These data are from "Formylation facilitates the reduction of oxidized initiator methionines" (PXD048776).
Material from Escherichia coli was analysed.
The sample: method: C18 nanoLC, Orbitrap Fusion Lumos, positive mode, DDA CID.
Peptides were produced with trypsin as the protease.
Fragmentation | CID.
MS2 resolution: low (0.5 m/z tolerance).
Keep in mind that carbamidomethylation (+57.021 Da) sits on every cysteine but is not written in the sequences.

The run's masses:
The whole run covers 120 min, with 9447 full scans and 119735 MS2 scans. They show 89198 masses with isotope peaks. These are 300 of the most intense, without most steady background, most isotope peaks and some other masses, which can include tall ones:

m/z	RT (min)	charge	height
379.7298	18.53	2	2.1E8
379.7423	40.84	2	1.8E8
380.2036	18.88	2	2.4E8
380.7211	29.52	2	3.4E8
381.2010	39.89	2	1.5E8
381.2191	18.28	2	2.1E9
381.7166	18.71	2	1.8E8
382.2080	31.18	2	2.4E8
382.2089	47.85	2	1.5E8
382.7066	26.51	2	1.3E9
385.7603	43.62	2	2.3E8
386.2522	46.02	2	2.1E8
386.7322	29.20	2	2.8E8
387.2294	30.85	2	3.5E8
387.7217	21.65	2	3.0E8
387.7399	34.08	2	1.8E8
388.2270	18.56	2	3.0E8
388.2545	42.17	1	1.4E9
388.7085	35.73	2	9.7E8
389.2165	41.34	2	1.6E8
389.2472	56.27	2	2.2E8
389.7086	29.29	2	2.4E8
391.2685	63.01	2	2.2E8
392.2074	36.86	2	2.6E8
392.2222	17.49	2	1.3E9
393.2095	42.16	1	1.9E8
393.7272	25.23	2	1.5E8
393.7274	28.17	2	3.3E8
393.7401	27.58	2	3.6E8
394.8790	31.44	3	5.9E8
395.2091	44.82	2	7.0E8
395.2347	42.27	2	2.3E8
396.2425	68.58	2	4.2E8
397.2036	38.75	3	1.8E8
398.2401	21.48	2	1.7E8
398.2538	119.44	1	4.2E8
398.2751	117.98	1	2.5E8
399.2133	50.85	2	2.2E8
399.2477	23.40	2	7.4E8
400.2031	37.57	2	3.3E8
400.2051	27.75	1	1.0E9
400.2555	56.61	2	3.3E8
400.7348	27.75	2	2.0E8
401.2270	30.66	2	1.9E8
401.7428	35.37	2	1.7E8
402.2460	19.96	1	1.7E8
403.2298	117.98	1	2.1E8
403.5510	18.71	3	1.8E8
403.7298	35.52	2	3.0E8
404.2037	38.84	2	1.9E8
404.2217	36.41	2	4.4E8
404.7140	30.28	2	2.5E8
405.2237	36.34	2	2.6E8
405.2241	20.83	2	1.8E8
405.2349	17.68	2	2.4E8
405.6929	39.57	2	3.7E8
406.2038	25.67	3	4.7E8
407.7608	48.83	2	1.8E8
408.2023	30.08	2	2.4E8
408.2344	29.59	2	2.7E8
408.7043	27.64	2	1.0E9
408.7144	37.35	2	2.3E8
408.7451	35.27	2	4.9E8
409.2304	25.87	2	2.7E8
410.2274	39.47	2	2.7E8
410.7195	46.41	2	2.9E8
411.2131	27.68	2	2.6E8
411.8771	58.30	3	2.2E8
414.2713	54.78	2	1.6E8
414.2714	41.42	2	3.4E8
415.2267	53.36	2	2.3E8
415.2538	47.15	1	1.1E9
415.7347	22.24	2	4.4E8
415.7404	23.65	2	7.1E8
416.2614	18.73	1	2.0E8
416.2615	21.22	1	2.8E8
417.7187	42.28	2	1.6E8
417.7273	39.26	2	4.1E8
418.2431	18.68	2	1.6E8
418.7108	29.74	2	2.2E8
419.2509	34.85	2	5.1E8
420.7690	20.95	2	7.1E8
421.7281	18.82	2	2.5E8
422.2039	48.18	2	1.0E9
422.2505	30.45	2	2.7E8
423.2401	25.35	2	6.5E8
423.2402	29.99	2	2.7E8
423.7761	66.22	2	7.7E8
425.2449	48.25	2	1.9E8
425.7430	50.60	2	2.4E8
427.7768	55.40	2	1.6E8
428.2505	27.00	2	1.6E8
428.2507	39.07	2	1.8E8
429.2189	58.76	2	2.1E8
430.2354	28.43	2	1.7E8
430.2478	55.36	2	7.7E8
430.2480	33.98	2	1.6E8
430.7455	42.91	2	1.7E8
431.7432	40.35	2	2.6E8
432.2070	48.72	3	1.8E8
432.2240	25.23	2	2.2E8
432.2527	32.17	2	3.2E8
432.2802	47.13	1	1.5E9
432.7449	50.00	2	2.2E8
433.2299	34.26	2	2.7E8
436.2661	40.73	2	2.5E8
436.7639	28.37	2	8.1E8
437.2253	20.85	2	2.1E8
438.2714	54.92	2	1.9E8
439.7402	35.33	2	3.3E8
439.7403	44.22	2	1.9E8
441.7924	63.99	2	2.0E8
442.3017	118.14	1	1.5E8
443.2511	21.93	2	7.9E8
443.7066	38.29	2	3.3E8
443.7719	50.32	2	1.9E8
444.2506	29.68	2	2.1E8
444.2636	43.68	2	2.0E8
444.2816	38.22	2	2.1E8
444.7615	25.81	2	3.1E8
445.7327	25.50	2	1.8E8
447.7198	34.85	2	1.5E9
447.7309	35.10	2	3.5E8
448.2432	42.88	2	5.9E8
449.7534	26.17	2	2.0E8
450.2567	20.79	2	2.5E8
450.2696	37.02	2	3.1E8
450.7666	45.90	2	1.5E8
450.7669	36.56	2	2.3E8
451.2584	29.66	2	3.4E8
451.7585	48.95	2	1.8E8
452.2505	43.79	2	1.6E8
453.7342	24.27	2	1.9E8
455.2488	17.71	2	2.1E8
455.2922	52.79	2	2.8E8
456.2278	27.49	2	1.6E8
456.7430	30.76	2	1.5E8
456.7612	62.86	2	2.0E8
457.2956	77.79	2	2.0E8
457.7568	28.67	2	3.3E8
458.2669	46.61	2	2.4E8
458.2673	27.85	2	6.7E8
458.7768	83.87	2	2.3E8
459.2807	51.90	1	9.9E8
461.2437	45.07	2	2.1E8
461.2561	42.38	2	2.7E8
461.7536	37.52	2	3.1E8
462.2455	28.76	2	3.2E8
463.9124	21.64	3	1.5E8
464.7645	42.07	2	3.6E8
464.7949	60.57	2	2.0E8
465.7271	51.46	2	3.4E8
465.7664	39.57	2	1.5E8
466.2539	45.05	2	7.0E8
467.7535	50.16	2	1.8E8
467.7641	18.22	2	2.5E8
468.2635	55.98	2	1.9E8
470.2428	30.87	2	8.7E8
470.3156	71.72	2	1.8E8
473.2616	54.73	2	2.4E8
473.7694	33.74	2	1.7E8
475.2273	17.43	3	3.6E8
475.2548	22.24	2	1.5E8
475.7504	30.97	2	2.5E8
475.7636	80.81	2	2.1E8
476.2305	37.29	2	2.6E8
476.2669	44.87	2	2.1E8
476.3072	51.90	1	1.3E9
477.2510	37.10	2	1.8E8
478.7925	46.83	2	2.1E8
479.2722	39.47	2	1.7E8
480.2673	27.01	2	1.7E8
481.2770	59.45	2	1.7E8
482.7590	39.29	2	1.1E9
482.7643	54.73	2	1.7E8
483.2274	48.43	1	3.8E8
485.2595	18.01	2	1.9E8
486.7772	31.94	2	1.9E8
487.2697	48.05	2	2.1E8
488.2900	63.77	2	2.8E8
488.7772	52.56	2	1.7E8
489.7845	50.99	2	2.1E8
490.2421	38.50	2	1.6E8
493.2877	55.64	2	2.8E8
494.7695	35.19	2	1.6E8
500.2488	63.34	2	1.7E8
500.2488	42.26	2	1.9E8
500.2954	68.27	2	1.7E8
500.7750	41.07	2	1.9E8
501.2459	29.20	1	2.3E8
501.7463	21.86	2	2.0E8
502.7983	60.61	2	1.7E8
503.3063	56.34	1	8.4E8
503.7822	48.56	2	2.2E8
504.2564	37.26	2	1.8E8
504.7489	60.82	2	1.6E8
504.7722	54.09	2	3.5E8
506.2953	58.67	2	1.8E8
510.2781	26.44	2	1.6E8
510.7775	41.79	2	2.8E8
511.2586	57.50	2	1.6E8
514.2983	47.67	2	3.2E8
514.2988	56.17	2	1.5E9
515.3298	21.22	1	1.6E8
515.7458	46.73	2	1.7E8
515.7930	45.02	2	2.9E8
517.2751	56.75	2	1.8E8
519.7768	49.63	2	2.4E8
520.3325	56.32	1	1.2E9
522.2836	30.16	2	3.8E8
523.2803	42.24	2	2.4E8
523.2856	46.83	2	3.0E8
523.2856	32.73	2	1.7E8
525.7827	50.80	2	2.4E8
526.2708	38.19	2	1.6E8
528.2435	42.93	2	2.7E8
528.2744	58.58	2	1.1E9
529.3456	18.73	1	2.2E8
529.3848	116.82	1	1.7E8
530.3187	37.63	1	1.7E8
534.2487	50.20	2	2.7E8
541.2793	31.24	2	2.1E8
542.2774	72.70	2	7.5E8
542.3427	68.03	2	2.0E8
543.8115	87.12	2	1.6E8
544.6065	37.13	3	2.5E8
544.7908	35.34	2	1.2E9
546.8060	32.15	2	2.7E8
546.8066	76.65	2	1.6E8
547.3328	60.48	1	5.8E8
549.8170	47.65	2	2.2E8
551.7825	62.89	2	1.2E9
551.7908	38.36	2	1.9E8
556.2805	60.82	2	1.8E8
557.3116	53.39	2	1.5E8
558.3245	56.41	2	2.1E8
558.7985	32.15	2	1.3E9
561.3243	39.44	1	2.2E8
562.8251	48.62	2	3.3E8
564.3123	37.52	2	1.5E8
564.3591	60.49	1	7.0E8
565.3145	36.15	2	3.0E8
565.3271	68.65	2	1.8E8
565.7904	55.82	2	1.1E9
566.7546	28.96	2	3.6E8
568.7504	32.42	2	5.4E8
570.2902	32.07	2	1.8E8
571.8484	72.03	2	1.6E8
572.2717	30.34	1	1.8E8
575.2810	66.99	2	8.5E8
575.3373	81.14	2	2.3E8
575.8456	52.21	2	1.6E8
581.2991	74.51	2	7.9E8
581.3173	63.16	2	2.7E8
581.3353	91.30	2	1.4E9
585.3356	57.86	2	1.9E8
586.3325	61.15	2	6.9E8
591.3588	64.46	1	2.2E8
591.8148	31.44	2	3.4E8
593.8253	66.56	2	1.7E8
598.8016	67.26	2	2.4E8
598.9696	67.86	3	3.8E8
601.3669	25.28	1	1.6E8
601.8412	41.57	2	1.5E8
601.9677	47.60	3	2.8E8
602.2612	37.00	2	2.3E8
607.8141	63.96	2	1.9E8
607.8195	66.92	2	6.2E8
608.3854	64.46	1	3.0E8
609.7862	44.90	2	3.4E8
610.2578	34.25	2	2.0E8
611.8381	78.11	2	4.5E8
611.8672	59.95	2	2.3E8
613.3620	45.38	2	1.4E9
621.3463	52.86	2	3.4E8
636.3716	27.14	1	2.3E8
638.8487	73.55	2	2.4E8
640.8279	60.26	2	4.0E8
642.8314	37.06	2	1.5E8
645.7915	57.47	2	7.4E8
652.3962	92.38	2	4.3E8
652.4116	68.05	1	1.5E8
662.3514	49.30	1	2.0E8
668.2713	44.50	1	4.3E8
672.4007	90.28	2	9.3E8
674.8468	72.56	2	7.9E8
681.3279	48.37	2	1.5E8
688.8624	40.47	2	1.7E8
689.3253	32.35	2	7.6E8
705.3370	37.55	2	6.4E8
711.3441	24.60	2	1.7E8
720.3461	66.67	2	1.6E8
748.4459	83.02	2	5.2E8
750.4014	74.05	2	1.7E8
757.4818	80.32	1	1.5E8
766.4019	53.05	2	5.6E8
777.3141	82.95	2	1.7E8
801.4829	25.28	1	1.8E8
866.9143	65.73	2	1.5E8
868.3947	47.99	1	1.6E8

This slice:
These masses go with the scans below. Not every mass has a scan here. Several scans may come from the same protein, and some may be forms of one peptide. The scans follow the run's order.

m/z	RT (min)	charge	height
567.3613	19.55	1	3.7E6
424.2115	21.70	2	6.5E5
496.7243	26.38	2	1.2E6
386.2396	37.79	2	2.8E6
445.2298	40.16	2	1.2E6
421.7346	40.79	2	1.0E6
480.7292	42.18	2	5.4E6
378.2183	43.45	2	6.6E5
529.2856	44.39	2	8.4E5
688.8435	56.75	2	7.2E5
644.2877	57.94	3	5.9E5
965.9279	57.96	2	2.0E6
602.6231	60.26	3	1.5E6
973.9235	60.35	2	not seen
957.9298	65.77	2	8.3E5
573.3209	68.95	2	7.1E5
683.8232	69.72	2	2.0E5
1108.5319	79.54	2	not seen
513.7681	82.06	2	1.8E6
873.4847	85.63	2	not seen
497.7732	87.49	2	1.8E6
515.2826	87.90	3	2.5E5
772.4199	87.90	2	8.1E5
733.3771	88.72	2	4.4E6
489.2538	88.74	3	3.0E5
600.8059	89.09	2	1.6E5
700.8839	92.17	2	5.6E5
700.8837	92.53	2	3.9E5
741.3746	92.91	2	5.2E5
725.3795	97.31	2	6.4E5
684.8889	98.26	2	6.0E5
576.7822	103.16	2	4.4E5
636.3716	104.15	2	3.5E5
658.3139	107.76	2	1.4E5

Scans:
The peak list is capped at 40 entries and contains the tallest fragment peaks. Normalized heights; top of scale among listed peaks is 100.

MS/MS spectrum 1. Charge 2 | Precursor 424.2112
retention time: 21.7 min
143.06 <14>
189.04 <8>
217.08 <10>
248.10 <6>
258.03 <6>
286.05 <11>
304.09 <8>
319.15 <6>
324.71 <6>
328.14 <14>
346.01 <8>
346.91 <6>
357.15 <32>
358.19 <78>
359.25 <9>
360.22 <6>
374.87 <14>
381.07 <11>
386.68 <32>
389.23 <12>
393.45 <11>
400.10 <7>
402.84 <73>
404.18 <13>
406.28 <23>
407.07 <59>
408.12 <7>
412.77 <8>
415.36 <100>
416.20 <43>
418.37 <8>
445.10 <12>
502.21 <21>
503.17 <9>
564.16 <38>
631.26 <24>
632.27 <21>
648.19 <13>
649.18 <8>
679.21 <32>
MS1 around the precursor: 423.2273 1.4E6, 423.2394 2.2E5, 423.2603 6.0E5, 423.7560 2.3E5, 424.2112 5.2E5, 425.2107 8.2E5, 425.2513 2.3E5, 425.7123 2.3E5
Best candidate: DTEVVER
Confidence in the match: 0.90
Competing matches: n/a
Source protein: Sigma factor-binding protein Crl (crl, P24251)
Marked peaks: p-H2O++ at 415.36; y5 at 631.26; y4 at 502.21; b3-H2O at 328.14; b4 at 445.10; y2-H2O at 286.05; b2 at 217.08; y4 isotope at 503.17; a2 at 189.04; b3 at 346.01; y2 at 304.09

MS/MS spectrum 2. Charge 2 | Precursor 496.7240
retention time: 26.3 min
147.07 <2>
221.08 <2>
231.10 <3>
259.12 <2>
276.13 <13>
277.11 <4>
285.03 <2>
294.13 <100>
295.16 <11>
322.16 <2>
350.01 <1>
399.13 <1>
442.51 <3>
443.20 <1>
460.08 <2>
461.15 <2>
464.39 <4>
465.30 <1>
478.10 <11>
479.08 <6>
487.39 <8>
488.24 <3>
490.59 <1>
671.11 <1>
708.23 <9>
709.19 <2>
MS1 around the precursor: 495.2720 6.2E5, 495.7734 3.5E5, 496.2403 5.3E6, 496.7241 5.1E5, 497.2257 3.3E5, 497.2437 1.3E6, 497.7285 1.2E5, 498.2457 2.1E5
Best candidate: no reliable match

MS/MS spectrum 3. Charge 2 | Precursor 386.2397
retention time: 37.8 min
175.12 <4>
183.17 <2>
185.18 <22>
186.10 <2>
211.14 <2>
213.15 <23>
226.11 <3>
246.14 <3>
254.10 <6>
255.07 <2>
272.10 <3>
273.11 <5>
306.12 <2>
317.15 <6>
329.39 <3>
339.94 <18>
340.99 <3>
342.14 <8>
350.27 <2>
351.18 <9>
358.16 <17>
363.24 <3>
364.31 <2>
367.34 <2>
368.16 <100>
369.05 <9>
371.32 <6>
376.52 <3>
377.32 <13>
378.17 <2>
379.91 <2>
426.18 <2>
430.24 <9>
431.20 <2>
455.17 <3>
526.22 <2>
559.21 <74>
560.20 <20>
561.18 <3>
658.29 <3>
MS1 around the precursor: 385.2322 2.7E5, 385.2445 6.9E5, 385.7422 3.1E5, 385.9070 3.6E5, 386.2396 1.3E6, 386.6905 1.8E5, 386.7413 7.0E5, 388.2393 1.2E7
Best candidate: LVELAAR
Confidence in the match: 0.99
Competing matches: n/a
Source protein: Putative oxidoreductase YceM (yceM, P75931)
Marked peaks: y5 at 559.21; b2 at 213.15; a2 at 185.18; y5 isotope at 560.20; p-H2O++ at 377.32; y4 at 430.24; b3 at 342.14; y3 at 317.15; y1 at 175.12; b4 at 455.17; y2 at 246.14; y6 at 658.29; b5 at 526.22; y4 isotope at 431.20

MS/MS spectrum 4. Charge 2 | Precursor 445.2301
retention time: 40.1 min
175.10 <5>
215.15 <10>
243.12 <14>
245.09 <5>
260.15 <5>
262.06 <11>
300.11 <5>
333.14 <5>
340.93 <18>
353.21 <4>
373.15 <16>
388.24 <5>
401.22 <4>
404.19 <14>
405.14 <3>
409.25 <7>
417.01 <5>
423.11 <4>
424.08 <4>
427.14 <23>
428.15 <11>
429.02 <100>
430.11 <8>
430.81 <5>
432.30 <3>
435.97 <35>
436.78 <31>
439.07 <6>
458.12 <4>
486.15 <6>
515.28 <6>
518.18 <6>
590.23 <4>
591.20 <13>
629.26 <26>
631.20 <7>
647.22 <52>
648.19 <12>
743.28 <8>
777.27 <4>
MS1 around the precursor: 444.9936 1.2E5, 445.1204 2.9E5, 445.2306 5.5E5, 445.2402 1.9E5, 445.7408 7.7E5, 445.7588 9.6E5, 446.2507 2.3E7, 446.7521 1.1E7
Best candidate: LEGWAASR
Confidence in the match: 0.99
Competing matches: n/a
Source protein: Zinc/cadmium/lead-transporting P-type ATPase (zntA, P37617)
Marked peaks: y6 at 647.22; p-H2O++ at 435.97; y6-H2O at 629.26; y4 at 404.19; b2 at 243.12; y6 isotope at 648.19; y2 at 262.06; a2 at 215.15; b4 at 486.15; y2-NH3 at 245.09; y3 at 333.14; b3 at 300.11; y1 at 175.10; y5 at 590.23; y4 isotope at 405.14

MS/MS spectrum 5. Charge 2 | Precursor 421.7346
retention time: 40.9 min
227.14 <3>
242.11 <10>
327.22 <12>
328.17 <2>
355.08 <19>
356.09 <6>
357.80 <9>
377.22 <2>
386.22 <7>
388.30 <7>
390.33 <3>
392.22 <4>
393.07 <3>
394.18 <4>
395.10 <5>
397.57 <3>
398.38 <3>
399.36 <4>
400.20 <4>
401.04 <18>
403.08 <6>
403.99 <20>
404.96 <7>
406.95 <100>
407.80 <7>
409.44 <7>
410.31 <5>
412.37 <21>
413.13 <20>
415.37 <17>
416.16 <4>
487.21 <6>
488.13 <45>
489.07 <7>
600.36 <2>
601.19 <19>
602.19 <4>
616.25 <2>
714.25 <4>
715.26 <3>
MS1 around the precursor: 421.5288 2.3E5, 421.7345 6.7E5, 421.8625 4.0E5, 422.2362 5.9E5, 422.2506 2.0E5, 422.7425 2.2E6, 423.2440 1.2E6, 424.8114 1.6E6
Best candidate: AGLLPEDK
Confidence in the match: 0.99
Competing matches: n/a
Source protein: Zinc/cadmium/lead-transporting P-type ATPase (zntA, P37617)
Marked peaks: y4 at 488.13; y5 at 601.19; b4 at 355.08; a4 at 327.22; b3 at 242.11; y6++ at 357.80; y4 isotope at 489.07; b4 isotope at 356.09; y5 isotope at 602.19; y6 at 714.25

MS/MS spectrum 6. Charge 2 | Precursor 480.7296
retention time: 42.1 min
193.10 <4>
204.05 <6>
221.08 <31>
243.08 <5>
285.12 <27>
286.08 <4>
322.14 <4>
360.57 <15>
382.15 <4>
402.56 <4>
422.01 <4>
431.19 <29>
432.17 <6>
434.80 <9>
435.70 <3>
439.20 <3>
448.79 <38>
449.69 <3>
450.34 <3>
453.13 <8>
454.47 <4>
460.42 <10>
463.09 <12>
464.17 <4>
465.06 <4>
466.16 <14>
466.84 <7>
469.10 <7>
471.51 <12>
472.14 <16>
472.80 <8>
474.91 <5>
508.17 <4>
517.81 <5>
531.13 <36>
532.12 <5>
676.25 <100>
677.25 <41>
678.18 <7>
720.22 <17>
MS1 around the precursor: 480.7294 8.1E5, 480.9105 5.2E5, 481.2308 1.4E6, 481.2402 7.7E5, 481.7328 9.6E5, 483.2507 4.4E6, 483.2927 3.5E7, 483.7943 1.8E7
Best candidate: M(ox)HPAWFR
Confidence in the match: 0.98
Competing matches: n/a
Source protein: NADH-quinone oxidoreductase subunit C/D (nuoC, P33599)
Marked peaks: y5 at 676.25; y5 isotope at 677.25; b2 at 285.12; p-H2O++ at 471.51; b4 at 453.13; y2 at 322.14; b3 at 382.15; y3 at 508.17

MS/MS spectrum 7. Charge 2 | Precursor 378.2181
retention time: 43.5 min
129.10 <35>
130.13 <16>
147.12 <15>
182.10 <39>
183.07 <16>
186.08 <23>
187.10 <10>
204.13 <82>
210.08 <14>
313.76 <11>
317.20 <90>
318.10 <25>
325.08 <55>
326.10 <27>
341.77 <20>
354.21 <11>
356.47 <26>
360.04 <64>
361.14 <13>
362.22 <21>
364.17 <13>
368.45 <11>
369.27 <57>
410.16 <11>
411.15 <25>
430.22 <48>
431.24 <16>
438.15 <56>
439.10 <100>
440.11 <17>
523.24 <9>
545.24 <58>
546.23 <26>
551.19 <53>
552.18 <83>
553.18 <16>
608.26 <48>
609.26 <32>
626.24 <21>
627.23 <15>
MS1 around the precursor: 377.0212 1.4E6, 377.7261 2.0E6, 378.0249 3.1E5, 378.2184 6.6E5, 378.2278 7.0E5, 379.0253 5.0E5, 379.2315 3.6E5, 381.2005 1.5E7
Best candidate: (pyro)-QVDILGK
Confidence in the match: 0.99
Competing matches: n/a
Source protein: Ribose-5-phosphate isomerase A (rpiA, P0A7Z2)
Marked peaks: b4 at 439.10; y3 at 317.20; b5 at 552.18; y2 at 204.13; y5 at 545.24; p-H2O++ at 369.27; y4 at 430.22; y1-H2O at 129.10; b3 at 326.10; y5 isotope at 546.23; a4 at 411.15; y2-H2O at 186.08; b4 isotope at 440.11; y4 isotope at 431.24; b5 isotope at 553.18; y1 at 147.12

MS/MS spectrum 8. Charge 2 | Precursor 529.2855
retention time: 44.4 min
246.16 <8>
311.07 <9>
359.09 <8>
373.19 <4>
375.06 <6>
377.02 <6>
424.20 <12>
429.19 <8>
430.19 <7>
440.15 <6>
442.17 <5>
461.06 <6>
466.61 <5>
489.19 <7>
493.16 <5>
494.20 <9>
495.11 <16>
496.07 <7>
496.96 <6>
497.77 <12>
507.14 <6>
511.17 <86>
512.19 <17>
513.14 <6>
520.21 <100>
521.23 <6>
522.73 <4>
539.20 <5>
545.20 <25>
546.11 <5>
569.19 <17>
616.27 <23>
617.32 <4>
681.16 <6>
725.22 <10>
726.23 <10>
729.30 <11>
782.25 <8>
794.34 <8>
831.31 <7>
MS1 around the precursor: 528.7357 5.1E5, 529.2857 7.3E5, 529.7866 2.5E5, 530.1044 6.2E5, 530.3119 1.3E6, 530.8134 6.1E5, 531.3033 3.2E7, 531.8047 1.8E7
Best candidate: EAQLADAIAR
Confidence in the match: 0.99
Competing matches: n/a
Source protein: 5-oxoprolinase subunit A (pxpA, Q8X9C8)
Marked peaks: p-H2O++ at 520.21; y5 at 545.20; y6 at 616.27; b5-H2O at 495.11; b4-H2O at 424.20; y7 at 729.30; b3-H2O at 311.07; y3 at 359.09; b8-H2O at 794.34; y2 at 246.16; y8++ at 429.19; y4 at 430.19; b7-H2O at 681.16; b5 at 513.14; b4 at 442.17; y5 isotope at 546.11; y6 isotope at 617.32

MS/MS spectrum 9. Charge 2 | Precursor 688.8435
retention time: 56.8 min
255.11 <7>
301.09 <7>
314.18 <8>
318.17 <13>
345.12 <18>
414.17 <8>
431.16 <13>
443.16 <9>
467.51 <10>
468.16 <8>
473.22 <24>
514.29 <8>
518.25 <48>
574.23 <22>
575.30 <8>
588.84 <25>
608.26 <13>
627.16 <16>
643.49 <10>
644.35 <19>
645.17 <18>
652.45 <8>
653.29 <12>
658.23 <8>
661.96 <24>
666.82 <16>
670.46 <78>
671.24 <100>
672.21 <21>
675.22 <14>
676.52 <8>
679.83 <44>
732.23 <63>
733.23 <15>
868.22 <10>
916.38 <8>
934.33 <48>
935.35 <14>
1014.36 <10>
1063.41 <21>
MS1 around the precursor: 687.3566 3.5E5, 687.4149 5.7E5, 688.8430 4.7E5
Best candidate: EALEW(ox)GTTGAGLR
Confidence in the match: 0.90
Competing matches: n/a
Source protein: NADH-quinone oxidoreductase subunit C/D (nuoC, P33599)
Marked peaks: y8 at 732.23; y9 at 934.33; p-H2O++ at 679.83; y11++ at 588.84; y5 at 473.22; y6 at 574.23; y10 at 1063.41; b5 at 645.17; y3 at 345.12; b5-H2O at 627.16; y8 isotope at 733.23; y9 isotope at 935.35; y7 at 675.22; b10-H2O at 1014.36; b4 at 443.16; y9++ at 468.16; y6 isotope at 575.30; y7-NH3 at 658.23; b3 at 314.18; y9-H2O at 916.38

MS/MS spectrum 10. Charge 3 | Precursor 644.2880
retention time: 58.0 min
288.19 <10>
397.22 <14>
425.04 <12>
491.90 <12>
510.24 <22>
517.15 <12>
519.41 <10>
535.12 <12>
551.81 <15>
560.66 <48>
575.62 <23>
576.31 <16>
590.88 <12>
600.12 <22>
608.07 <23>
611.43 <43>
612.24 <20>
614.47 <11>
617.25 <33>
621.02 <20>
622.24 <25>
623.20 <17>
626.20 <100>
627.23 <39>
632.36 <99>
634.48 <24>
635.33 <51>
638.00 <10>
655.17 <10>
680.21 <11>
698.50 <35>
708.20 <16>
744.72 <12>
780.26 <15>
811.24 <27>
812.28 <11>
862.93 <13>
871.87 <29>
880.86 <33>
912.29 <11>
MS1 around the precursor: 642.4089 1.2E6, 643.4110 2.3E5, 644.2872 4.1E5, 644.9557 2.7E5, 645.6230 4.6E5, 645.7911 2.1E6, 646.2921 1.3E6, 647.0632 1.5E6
Best candidate: GINSYYLTSDGSTM(ox)SYR
Confidence in the match: 0.90
Competing matches: n/a
Source protein: NADH-quinone oxidoreductase subunit C/D (nuoC, P33599)
Marked peaks: y10++ at 560.66; b6 or y12++ at 698.50; y11++ at 617.25; y15++ at 880.86; b7 at 811.24; y9++ at 510.24; b12-H2O++ at 621.02; y13++ at 780.26; y3 at 425.04; b5 at 535.12; b5-H2O at 517.15; b7 isotope at 812.28; b6-H2O or b13++ at 680.21; b8 at 912.29

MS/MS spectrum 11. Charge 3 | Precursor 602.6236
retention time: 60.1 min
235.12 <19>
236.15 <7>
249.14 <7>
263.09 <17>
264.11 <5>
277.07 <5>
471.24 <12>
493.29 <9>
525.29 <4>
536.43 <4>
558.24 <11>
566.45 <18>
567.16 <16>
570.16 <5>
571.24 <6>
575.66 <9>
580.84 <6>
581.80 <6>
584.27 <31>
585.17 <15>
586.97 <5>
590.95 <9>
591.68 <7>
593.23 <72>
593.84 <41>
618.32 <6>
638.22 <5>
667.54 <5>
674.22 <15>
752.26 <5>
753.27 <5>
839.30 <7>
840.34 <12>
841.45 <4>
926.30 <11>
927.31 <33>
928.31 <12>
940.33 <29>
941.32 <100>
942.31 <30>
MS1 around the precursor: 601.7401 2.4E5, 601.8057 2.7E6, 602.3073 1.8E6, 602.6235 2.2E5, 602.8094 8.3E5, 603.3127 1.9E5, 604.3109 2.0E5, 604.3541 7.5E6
Best candidate: ILEQCLNNM(ox)PEGPFK
Confidence in the match: 0.60
Competing matches: n/a
Source protein: NADH-quinone oxidoreductase subunit C/D (nuoC, P33599), if the peptide is right
Marked peaks: b9++ at 567.16; y6 at 674.22; b8++ at 493.29; y10++ at 581.80; y2-NH3 at 277.07; y9++ at 525.29

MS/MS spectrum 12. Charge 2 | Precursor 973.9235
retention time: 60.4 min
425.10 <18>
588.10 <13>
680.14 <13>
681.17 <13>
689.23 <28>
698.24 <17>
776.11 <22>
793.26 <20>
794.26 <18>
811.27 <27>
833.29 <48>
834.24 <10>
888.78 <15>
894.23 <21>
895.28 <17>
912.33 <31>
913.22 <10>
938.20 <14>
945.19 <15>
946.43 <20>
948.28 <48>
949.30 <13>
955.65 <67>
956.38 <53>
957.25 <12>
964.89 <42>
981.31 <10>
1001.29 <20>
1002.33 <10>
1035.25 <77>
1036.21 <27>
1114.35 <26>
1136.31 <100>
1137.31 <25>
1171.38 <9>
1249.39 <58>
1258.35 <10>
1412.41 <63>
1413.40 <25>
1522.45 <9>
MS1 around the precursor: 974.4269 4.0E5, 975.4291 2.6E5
Relative to scan 10, this peptide measures about 15.99 Da heavier. Shared peaks include that scan's b7, b8 and y3. Shifted by that mass, divided by the ion's charge: scan 10's y15++ to 888.78.
Best candidate: GINSYYLTSDGSTM(diox)SYR
Confidence in the match: 0.85
Competing matches: n/a
Source protein: NADH-quinone oxidoreductase subunit C/D (nuoC, P33599)
Marked peaks: y10 at 1136.31; y9 at 1035.25; y12 at 1412.41; y11 at 1249.39; y8 at 948.28; y7 at 833.29; p-H2O++ at 964.89; b8 at 912.33; y5 at 689.23; b7 at 811.27; y9 isotope at 1036.21; b10 at 1114.35; y12 isotope at 1413.40; y10 isotope at 1137.31; y6 at 776.11; b8-H2O at 894.23; b7-H2O at 793.26; y3 at 425.10; b6 at 698.24; y15++ at 888.78; y8 isotope at 949.30; y4 at 588.10; b6-H2O at 680.14; y7 isotope at 834.24; b8 isotope at 913.22; b12 at 1258.35; b9-H2O at 981.31; b14 at 1522.45; b11 at 1171.38

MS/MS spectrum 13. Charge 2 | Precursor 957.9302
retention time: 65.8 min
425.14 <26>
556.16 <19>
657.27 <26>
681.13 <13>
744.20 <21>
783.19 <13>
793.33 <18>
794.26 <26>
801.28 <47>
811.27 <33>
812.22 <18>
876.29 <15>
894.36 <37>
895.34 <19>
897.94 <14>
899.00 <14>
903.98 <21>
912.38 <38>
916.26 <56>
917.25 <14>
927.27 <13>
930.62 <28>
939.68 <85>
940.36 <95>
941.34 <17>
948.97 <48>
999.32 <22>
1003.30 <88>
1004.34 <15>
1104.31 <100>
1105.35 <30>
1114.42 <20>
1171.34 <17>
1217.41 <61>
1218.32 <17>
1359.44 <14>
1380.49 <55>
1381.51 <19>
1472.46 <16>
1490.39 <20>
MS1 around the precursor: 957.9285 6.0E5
Against scan 10, the neutral mass is about 16.00 Da lighter. The peaks in common include scan 10's b7, b8 and y3.
Best candidate: GINSYYLTSDGSTMSYR
Confidence in the match: 0.99
Competing matches: n/a
Source protein: NADH-quinone oxidoreductase subunit C/D (nuoC, P33599)
Marked peaks: y10 at 1104.31; y9 at 1003.30; y11 at 1217.41; y8 at 916.26; y12 at 1380.49; p-H2O++ at 948.97; y7 at 801.28; b8 at 912.38; b8-H2O at 894.36; b7 at 811.27; y10 isotope at 1105.35; y3 at 425.14; y5 at 657.27; b7-NH3 at 794.26; b9 at 999.32; y6 at 744.20; b10 at 1114.42; b14 at 1490.39; y12 isotope at 1381.51; y4 at 556.16; b7 isotope at 812.22; b7-H2O at 793.33; b11 at 1171.34; y11 isotope at 1218.32; b14-H2O at 1472.46; y9 isotope at 1004.34; y8 isotope at 917.25; b13 at 1359.44; b6-NH3 at 681.13; y7-H2O at 783.19

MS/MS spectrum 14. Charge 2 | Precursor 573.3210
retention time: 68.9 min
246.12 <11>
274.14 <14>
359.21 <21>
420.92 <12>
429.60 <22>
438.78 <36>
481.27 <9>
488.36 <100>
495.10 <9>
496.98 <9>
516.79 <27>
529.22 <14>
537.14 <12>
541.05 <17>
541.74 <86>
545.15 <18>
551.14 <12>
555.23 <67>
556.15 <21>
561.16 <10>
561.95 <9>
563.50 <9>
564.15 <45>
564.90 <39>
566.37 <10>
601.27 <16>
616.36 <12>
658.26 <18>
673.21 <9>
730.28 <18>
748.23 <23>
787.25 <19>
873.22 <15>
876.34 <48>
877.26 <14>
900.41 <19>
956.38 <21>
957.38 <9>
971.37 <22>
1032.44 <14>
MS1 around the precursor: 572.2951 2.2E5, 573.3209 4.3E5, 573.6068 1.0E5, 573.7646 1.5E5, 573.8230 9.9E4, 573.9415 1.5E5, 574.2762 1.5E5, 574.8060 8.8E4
Best candidate: GLVQM(ox)IELAR
Confidence in the match: 0.98
Competing matches: n/a
Source protein: Zinc/cadmium/lead-transporting P-type ATPase (zntA, P37617)
Marked peaks: y8++ or y4 at 488.36; y7 at 876.34; p-H2O++ at 564.15; y7++ at 438.78; y6 at 748.23; b9 at 971.37; y3 at 359.21; b7 at 787.25; b8 at 900.41; y6-H2O at 730.28; b6 at 658.26; b5 at 545.15; y5 at 601.27; y7 isotope at 877.26; y2 at 246.12

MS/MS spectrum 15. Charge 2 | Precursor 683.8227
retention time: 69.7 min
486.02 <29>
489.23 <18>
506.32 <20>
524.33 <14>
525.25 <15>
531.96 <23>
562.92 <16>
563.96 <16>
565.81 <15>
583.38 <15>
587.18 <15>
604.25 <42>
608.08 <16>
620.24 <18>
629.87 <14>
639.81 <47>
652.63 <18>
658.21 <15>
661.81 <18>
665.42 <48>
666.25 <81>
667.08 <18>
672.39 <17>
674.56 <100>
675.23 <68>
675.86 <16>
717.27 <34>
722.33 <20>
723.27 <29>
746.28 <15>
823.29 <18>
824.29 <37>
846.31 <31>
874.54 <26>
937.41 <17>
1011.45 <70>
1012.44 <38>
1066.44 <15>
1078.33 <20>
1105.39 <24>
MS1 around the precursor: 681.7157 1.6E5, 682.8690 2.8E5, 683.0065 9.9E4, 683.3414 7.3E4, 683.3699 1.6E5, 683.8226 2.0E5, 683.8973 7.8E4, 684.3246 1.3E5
Best candidate: FNGW(ox)ELDINSR
Confidence in the match: 0.85
Competing matches: n/a
Source protein: Aerobic respiration control protein ArcA (arcA, P0A9Q3)
Marked peaks: p-H2O++ at 674.56; y5 at 604.25; y6 at 717.27; y7 at 846.31; y9 or b9 at 1105.39; y4 at 489.23; y5-NH3 at 587.18; b6-NH3 at 746.28

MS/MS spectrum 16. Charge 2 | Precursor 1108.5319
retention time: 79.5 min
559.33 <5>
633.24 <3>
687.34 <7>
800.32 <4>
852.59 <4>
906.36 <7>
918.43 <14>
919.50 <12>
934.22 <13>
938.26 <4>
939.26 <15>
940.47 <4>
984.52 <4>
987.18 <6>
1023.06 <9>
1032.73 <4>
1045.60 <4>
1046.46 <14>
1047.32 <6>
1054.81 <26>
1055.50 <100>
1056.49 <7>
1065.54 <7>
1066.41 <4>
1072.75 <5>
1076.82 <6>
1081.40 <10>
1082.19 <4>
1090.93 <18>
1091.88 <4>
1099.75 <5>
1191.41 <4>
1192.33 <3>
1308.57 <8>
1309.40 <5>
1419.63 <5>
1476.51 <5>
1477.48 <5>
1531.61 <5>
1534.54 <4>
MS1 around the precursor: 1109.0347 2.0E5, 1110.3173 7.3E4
Best candidate: IEYLGGCVNEM(diox)PYVLAVEK
Confidence in the match: 0.40
Competing matches: n/a
Source protein: NADH-quinone oxidoreductase subunit C/D (nuoC, P33599), if the peptide is right
Marked peaks: y8 at 918.43; y9 at 1081.40; y5 at 559.33; b6 at 633.24

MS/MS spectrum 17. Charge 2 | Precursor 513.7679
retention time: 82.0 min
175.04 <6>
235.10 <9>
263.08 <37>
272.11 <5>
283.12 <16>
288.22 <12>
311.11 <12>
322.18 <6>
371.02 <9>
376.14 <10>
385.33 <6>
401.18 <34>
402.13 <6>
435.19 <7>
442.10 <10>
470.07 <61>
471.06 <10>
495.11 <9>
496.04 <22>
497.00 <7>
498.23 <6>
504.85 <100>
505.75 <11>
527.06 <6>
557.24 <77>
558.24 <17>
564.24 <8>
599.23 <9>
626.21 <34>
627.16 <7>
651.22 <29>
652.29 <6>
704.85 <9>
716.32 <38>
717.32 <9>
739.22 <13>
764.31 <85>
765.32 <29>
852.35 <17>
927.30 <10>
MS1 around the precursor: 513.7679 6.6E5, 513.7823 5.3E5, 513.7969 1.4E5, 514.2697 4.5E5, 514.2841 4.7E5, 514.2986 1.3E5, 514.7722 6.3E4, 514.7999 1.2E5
Best candidate: VM(diox)LSELFR
Confidence in the match: 0.90
Competing matches: n/a
Source protein: NADH-quinone oxidoreductase subunit C/D (nuoC, P33599)
Marked peaks: p-H2O++ at 504.85; y6 at 764.31; b2 at 263.08; y5 at 651.22; y6 isotope at 765.32; b7 at 852.35; b3 at 376.14; y7 at 927.30; a2 at 235.10; y4 at 564.24; y3 at 435.19; y2 at 322.18; y5 isotope at 652.29; y1 at 175.04

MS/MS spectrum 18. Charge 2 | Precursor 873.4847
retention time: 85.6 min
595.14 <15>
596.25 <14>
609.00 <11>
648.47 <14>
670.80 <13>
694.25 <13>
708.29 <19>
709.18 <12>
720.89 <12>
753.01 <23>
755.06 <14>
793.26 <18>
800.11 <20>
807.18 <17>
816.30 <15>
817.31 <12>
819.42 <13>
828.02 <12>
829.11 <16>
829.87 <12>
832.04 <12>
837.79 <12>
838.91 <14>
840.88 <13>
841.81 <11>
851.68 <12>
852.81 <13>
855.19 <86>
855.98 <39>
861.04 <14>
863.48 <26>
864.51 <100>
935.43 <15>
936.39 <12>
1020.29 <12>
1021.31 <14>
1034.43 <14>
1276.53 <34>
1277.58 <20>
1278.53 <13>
Best candidate: QLAGVNQVQVLFATEK at M+1
Confidence in the match: 0.90
Competing matches: n/a
Source protein: Zinc/cadmium/lead-transporting P-type ATPase (zntA, P37617)
Marked peaks: y11 at 1276.53; y11 isotope at 1277.58; y6 at 708.29; b8-NH3 at 793.26; y7 at 807.18; y5 at 595.14; y8 at 935.43; y9 at 1034.43; b7-NH3 at 694.25

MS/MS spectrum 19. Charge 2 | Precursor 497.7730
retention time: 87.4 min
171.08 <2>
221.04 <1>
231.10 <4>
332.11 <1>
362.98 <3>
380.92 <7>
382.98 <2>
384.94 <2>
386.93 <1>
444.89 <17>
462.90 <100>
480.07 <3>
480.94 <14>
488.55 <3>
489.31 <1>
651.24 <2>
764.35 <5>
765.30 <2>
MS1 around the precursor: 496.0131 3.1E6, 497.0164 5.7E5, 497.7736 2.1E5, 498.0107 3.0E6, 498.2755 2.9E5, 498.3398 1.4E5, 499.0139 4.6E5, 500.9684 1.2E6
Compared with scan 17, the neutral mass is about 31.99 Da lighter. The peaks in common include that scan's y5 and y6. Shifted by that mass: that scan's b2 to 231.10.
Best candidate: VMLSELFR
Confidence in the match: 0.90
Competing matches: n/a
Source protein: NADH-quinone oxidoreductase subunit C/D (nuoC, P33599)
Marked peaks: y6 at 764.35; b2 at 231.10; y6 isotope at 765.30; y5 at 651.24

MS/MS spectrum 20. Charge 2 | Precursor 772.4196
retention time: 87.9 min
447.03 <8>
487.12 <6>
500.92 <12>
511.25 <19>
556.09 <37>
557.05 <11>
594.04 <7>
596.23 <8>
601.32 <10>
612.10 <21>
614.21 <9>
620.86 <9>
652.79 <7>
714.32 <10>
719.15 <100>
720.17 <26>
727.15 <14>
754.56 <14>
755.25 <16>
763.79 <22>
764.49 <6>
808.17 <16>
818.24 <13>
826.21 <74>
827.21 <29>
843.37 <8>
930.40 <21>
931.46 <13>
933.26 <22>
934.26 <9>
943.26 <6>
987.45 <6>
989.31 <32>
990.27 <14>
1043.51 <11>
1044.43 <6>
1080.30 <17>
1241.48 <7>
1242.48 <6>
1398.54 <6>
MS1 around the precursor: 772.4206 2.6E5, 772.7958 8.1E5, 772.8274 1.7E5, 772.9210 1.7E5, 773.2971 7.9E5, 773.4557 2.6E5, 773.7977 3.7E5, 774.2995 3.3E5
Best candidate: ADAATAISELNALGVK
Confidence in the match: 0.90
Competing matches: n/a
Source protein: Zinc/cadmium/lead-transporting P-type ATPase (zntA, P37617)
Marked peaks: y9 at 930.40; y9 isotope at 931.46; y10 at 1043.51; y6 at 601.32; y7 at 714.32; b7 at 614.21; b7-H2O at 596.23; y8 at 843.37; b13 at 1241.48; y10 isotope at 1044.43; b13 isotope at 1242.48; y5 at 487.12; b10 at 943.26

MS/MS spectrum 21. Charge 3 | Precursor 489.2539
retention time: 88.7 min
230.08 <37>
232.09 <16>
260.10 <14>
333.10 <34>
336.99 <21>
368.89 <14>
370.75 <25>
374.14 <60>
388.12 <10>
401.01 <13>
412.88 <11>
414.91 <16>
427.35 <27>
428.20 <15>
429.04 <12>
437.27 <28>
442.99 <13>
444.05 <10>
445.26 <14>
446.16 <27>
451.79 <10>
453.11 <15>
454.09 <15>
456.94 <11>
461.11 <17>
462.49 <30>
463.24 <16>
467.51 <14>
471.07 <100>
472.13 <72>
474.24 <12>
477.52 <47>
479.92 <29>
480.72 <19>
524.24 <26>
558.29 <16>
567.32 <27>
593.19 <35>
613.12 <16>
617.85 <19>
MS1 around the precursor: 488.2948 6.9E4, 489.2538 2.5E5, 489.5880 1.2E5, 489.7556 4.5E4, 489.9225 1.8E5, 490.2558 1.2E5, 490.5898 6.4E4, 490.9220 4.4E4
Best candidate: EQANVALM(ox)FLTGR
Confidence in the match: 0.99
Competing matches: n/a
Source protein: Aerobic respiration control protein ArcA (arcA, P0A9Q3)
Marked peaks: a2 at 230.08; y5 at 593.19; y3 at 333.10; y8++ at 462.49; b8++ at 437.27; y4 at 446.16; b10++ at 567.32; y7++ at 427.35; y6++ at 370.75; b11++ at 617.85; y2 at 232.09; b6 at 613.12

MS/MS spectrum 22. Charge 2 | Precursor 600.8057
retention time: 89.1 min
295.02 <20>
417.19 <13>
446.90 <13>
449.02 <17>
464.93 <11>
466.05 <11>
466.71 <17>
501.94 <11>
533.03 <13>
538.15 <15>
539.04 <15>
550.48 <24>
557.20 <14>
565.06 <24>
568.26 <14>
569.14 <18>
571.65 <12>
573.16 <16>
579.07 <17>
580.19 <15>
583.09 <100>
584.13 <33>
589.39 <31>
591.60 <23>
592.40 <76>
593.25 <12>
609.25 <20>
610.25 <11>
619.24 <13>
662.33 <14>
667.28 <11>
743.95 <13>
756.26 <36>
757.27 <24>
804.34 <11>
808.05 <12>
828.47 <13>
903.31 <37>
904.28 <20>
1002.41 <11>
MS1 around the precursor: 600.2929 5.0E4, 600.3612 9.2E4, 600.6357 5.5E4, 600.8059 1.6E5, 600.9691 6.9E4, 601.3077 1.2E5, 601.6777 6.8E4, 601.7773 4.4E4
Best candidate: TPVFFAFTDR
Confidence in the match: 0.99
Competing matches: n/a
Source protein: NADH-quinone oxidoreductase subunit C/D (nuoC, P33599)
Marked peaks: y7 at 903.31; y6 at 756.26; y9++ at 550.48; p-H2O++ at 591.60; y5 at 609.25; y7 isotope at 904.28; y4 at 538.15; a4 at 417.19; y8++ at 501.94; y8 at 1002.41

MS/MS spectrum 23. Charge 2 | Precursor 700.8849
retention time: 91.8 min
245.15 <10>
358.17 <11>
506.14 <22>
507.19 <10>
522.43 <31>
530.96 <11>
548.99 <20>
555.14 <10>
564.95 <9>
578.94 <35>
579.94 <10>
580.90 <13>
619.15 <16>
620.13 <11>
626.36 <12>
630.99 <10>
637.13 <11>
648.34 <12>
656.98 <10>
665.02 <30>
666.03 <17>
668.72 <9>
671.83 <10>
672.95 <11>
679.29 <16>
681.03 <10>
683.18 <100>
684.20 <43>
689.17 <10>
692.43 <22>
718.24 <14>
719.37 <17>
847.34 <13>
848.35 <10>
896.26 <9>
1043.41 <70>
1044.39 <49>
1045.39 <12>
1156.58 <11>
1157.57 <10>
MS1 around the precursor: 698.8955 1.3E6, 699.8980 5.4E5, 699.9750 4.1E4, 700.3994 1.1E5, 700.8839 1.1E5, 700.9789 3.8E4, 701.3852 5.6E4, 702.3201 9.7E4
Best candidate: FPLPVEVIP(ox)M(ox)AR
Confidence in the match: 0.70
Competing matches: n/a
Source protein: Ribose-5-phosphate isomerase A (rpiA, P0A7Z2), if the peptide is right
Marked peaks: b6 at 683.18; y9 at 1043.41; y9 isotope at 1044.39; b6 isotope at 684.20; y10++ at 578.94; y9++ at 522.43; y4 at 506.14; y5 at 619.15; y6 at 718.24; y7 at 847.34; y10 at 1156.58; b3 at 358.17; y4 isotope at 507.19; y10 isotope at 1157.57; b2 at 245.15

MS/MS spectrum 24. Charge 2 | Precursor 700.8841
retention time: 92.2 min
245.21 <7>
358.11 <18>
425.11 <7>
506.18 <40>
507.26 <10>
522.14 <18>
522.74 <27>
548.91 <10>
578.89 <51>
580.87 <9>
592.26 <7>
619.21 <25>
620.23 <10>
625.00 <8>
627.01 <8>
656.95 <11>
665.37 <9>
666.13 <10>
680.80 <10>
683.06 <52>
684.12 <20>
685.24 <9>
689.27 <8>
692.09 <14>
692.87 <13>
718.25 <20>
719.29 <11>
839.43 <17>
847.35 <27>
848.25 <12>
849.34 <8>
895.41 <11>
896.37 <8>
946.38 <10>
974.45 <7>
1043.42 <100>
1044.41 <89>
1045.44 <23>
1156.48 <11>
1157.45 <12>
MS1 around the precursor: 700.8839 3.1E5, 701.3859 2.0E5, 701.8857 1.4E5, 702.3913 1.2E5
Best candidate: FPLPVEVIP(ox)M(ox)AR
Confidence in the match: 0.70
Competing matches: n/a
Source protein: Ribose-5-phosphate isomerase A (rpiA, P0A7Z2), if the peptide is right
Marked peaks: y9 at 1043.42; y10++ at 578.89; y4 at 506.18; y7 at 847.35; y5 at 619.21; y6 at 718.25; b3 at 358.11; y9++ at 522.14; p-H2O++ at 692.09; y7 isotope at 848.25; b8 at 895.41; y6 isotope at 719.29; y10 at 1156.48; y4 isotope at 507.26; y5 isotope at 620.23; y8 at 946.38; b8 isotope at 896.37; b2 at 245.21

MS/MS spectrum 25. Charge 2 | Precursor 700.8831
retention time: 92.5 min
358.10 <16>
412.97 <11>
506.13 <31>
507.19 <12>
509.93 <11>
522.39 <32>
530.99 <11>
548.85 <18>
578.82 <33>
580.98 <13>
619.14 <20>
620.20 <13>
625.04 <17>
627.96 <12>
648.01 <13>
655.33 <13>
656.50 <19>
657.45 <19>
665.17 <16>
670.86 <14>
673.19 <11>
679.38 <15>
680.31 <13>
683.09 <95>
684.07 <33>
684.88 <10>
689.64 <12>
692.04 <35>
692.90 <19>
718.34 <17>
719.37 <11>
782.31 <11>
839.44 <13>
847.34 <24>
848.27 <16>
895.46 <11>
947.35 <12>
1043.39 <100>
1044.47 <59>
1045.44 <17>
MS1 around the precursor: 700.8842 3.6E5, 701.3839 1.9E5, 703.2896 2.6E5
Best candidate: FPLPVEVIPM(diox)AR
Confidence in the match: 0.85
Competing matches: n/a
Source protein: Ribose-5-phosphate isomerase A (rpiA, P0A7Z2)
Marked peaks: y9 at 1043.39; y9 isotope at 1044.47; p-H2O++ at 692.04; y10++ at 578.82; y9++ at 522.39; y4 at 506.13; y7 at 847.34; y5 at 619.14; y6 at 718.34; y7 isotope at 848.27; b3 at 358.10; b6-H2O at 665.17; a6 at 655.33; y4 isotope at 507.19; b7 at 782.31; b8 at 895.46

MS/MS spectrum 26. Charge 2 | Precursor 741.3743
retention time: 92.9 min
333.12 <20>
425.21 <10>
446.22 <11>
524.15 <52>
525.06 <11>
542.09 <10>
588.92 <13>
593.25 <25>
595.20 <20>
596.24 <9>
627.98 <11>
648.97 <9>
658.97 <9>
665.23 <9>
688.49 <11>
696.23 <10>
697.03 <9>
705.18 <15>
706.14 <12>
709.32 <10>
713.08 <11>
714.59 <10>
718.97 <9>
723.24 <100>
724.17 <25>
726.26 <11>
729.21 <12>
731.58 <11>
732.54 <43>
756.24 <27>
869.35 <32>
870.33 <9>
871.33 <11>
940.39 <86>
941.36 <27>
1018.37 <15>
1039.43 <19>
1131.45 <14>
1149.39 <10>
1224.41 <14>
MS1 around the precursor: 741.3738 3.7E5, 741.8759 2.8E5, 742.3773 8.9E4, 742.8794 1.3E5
Compared with scan 21, the neutral mass is about 15.99 Da heavier. Recurring here: that scan's y3, y4 and y5.
Best candidate: EQANVALM(diox)FLTGR
Confidence in the match: 0.90
Competing matches: n/a
Source protein: Aerobic respiration control protein ArcA (arcA, P0A9Q3)
Marked peaks: y8 at 940.39; b5-H2O at 524.15; p-H2O++ at 732.54; y7 at 869.35; y6 at 756.24; y8 isotope at 941.36; y5 at 593.25; b6-H2O at 595.20; y3 at 333.12; y9 at 1039.43; b9-H2O at 1018.37; b10-H2O at 1131.45; y11 at 1224.41; y4 at 446.22; b8-H2O at 871.33; b7 at 726.26; b7-NH3 at 709.32; b10 at 1149.39; b5 at 542.09; y7 isotope at 870.33; b6-H2O isotope at 596.24

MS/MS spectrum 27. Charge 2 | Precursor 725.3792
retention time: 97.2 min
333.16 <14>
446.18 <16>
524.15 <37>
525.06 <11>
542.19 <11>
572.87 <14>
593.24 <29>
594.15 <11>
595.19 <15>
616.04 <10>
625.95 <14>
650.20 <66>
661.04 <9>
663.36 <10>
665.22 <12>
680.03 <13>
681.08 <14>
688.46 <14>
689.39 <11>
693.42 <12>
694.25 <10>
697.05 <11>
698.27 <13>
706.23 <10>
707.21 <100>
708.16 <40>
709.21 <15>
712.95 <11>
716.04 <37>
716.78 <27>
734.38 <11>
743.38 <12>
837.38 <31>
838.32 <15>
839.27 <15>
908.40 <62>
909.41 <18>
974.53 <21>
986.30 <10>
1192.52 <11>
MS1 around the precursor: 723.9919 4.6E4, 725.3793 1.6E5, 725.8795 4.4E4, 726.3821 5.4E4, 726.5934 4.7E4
Relative to scan 21, the neutral mass is about 16.00 Da lighter. Shared peaks include scan 21's y3, y4 and y5.
Best candidate: EQANVALMFLTGR
Confidence in the match: 0.99
Competing matches: n/a
Source protein: Aerobic respiration control protein ArcA (arcA, P0A9Q3)
Marked peaks: y8 at 908.40; p-H2O++ at 716.04; b5-H2O at 524.15; y7 at 837.38; y5 at 593.24; y8 isotope at 909.41; y4 at 446.18; b8-H2O at 839.27; y7 isotope at 838.32; b6-H2O at 595.19; y3 at 333.16; a7 at 698.27; b5 at 542.19; y5 isotope at 594.15; y11 at 1192.52; b9-H2O at 986.30; y12++ at 661.04

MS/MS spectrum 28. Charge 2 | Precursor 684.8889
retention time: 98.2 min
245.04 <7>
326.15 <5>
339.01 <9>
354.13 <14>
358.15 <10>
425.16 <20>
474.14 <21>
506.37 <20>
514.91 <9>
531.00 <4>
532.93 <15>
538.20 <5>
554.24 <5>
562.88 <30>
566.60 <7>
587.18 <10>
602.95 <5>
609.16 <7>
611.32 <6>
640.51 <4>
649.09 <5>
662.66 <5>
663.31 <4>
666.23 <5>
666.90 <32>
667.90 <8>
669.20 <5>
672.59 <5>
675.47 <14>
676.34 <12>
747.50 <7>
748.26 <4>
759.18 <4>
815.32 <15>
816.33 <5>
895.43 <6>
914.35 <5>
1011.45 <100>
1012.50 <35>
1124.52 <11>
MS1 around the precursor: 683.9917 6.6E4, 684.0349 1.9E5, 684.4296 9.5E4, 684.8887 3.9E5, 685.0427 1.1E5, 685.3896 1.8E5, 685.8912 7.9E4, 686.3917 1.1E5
Compared with scan 25, this peptide measures about 31.99 Da lighter. Shared peaks include that scan's b3 and b8. Shifted by that mass, divided by the ion's charge: that scan's y4 to 474.14, y5 to 587.18, y7 to 815.32, y9 to 1011.45, y9++ to 506.37.
Best candidate: FPLPVEVIPMAR
Confidence in the match: 0.99
Competing matches: n/a
Source protein: Ribose-5-phosphate isomerase A (rpiA, P0A7Z2)
Marked peaks: y9 at 1011.45; y9 isotope at 1012.50; y10++ at 562.88; y4 at 474.14; y9++ at 506.37; y7 at 815.32; y10 at 1124.52; y5 at 587.18; b3 at 358.15; b2 at 245.04; y11++ at 611.32; b8 at 895.43; b5 at 554.24; b6-NH3 at 666.23; y6-NH3 at 669.20; y7 isotope at 816.33; y8 at 914.35

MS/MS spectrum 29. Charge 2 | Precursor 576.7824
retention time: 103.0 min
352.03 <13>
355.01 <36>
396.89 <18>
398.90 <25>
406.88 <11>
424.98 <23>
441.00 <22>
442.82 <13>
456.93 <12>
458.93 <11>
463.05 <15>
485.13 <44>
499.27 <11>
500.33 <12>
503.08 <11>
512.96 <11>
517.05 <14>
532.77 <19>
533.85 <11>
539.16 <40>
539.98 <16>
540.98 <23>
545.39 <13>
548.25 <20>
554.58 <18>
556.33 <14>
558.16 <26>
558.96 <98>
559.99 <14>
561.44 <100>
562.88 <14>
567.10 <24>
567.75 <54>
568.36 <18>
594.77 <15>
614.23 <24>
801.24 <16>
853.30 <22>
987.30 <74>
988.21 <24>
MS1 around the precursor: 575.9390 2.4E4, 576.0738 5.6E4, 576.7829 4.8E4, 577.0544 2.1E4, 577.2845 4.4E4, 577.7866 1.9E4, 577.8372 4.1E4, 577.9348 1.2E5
Best candidate: EGLPAADFSVF
Confidence in the match: 0.98
Competing matches: n/a
Source protein: NADH-quinone oxidoreductase subunit C/D (nuoC, P33599)
Marked peaks: b10 at 987.30; p-H2O++ at 567.75; b6 at 539.16; b10 isotope at 988.21; y5 at 614.23; y8 at 853.30; b8 at 801.24; b6 isotope at 539.98; y3 at 352.03; y4 at 499.27

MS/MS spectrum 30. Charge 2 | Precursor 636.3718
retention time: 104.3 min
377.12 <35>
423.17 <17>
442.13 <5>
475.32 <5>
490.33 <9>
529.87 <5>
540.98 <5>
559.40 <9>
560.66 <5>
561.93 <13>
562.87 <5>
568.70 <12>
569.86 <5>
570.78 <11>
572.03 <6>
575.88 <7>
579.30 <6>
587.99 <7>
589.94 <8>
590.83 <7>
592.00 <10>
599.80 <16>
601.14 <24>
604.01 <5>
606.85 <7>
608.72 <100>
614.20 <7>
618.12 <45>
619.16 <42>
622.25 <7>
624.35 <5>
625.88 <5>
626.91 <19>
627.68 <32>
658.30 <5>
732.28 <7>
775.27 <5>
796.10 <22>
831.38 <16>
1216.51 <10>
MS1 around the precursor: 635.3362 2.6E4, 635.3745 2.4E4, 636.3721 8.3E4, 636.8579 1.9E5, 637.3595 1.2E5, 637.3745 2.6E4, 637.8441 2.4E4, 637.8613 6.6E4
Best candidate: no peptide assigned

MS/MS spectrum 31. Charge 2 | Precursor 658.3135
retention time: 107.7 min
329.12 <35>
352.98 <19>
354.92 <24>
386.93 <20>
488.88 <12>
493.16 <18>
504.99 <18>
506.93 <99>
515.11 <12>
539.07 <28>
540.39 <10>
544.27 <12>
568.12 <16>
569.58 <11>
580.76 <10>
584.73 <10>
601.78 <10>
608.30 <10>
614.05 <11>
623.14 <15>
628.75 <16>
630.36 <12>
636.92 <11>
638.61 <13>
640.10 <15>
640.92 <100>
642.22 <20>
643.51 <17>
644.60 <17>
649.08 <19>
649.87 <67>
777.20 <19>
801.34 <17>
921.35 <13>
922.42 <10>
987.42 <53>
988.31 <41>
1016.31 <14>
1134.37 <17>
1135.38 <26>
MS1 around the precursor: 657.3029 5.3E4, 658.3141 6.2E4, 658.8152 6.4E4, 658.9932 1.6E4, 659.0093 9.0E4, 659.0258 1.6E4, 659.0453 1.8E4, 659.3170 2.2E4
Compared with scan 29, this peptide measures about 163.06 Da heavier. Recurring here: scan 29's b6, b8 and b10. Shifted by that mass: that scan's y3 to 515.11 (y4 here), y5 to 777.20 (y6 here), y8 to 1016.31 (y9 here).
Best candidate: EGLPAADFSVFY
Confidence in the match: 0.65
Competing matches: n/a
Source protein: NADH-quinone oxidoreductase subunit C/D (nuoC, P33599), if the peptide is right
Marked peaks: b10 at 987.42; b10 isotope at 988.31; y2 at 329.12; b6 at 539.07; p-H2O++ at 649.08; y6 at 777.20; b8 at 801.34; b11 at 1134.37; y9 at 1016.31; y4 at 515.11

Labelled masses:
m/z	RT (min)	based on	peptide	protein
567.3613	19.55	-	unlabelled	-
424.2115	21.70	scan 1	DTEVVER	crl
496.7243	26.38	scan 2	unlabelled	-
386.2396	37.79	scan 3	LVELAAR	yceM
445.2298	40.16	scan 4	LEGWAASR	zntA
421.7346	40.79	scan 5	AGLLPEDK	zntA
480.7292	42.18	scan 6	M(ox)HPAWFR	nuoC
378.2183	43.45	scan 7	(pyro)-QVDILGK	rpiA
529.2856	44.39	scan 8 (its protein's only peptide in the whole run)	EAQLADAIAR	pxpA (rests on one peptide)
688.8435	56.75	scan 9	EALEW(ox)GTTGAGLR	nuoC
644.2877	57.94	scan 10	GINSYYLTSDGSTM(ox)SYR	nuoC
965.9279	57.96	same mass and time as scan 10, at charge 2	GINSYYLTSDGSTM(ox)SYR	nuoC
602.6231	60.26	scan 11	ILEQCLNNM(ox)PEGPFK (uncertain)	nuoC, if the peptide is right
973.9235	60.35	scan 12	GINSYYLTSDGSTM(diox)SYR	nuoC
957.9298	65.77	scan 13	GINSYYLTSDGSTMSYR	nuoC
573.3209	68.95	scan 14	GLVQM(ox)IELAR	zntA
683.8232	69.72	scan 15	FNGW(ox)ELDINSR	arcA
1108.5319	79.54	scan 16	IEYLGGCVNEM(diox)PYVLAVEK (only a guess)	nuoC, if the peptide is right
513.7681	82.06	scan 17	VM(diox)LSELFR	nuoC
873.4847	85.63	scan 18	QLAGVNQVQVLFATEK at M+1	zntA
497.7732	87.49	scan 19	VMLSELFR	nuoC
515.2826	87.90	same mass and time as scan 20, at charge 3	ADAATAISELNALGVK	zntA
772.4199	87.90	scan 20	ADAATAISELNALGVK	zntA
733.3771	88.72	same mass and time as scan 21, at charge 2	EQANVALM(ox)FLTGR	arcA
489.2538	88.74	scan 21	EQANVALM(ox)FLTGR	arcA
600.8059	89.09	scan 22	TPVFFAFTDR	nuoC
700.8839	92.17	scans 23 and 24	FPLPVEVIP(ox)M(ox)AR (uncertain)	rpiA, if the peptide is right
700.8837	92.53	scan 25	FPLPVEVIPM(diox)AR	rpiA
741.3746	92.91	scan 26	EQANVALM(diox)FLTGR	arcA
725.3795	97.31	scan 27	EQANVALMFLTGR	arcA
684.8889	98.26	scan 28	FPLPVEVIPMAR	rpiA
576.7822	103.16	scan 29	EGLPAADFSVF	nuoC
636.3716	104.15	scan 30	unlabelled	-
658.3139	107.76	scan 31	EGLPAADFSVFY (uncertain)	nuoC, if the peptide is right

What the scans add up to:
- Scans 4, 5, 14, 18 and 20: 5 peptides of Zinc/cadmium/lead-transporting P-type ATPase (zntA, P37617). These scans cover residues 72-87, 216-223, 563-578, 603-610 and 667-676 of its 732 residues.
- Scans 6, 9, 10, 12, 13, 17, 19, 22 and 29: 6 peptides of NADH-quinone oxidoreductase subunit C/D (nuoC, P33599). These scans cover residues 85-95, 304-311, 330-339, 354-360, 414-426 and 538-554 of its 596 residues. Scans 11, 16 and 31 may belong here too.
- Scans 7, 25 and 28: 2 peptides of Ribose-5-phosphate isomerase A (rpiA, P0A7Z2). These scans cover residues 122-140 of its 219 residues. Scans 23 and 24 may belong here too.
- Scans 15, 21, 26 and 27: 2 peptides of Aerobic respiration control protein ArcA (arcA, P0A9Q3). These scans cover residues 71-83 and 139-149 of its 238 residues.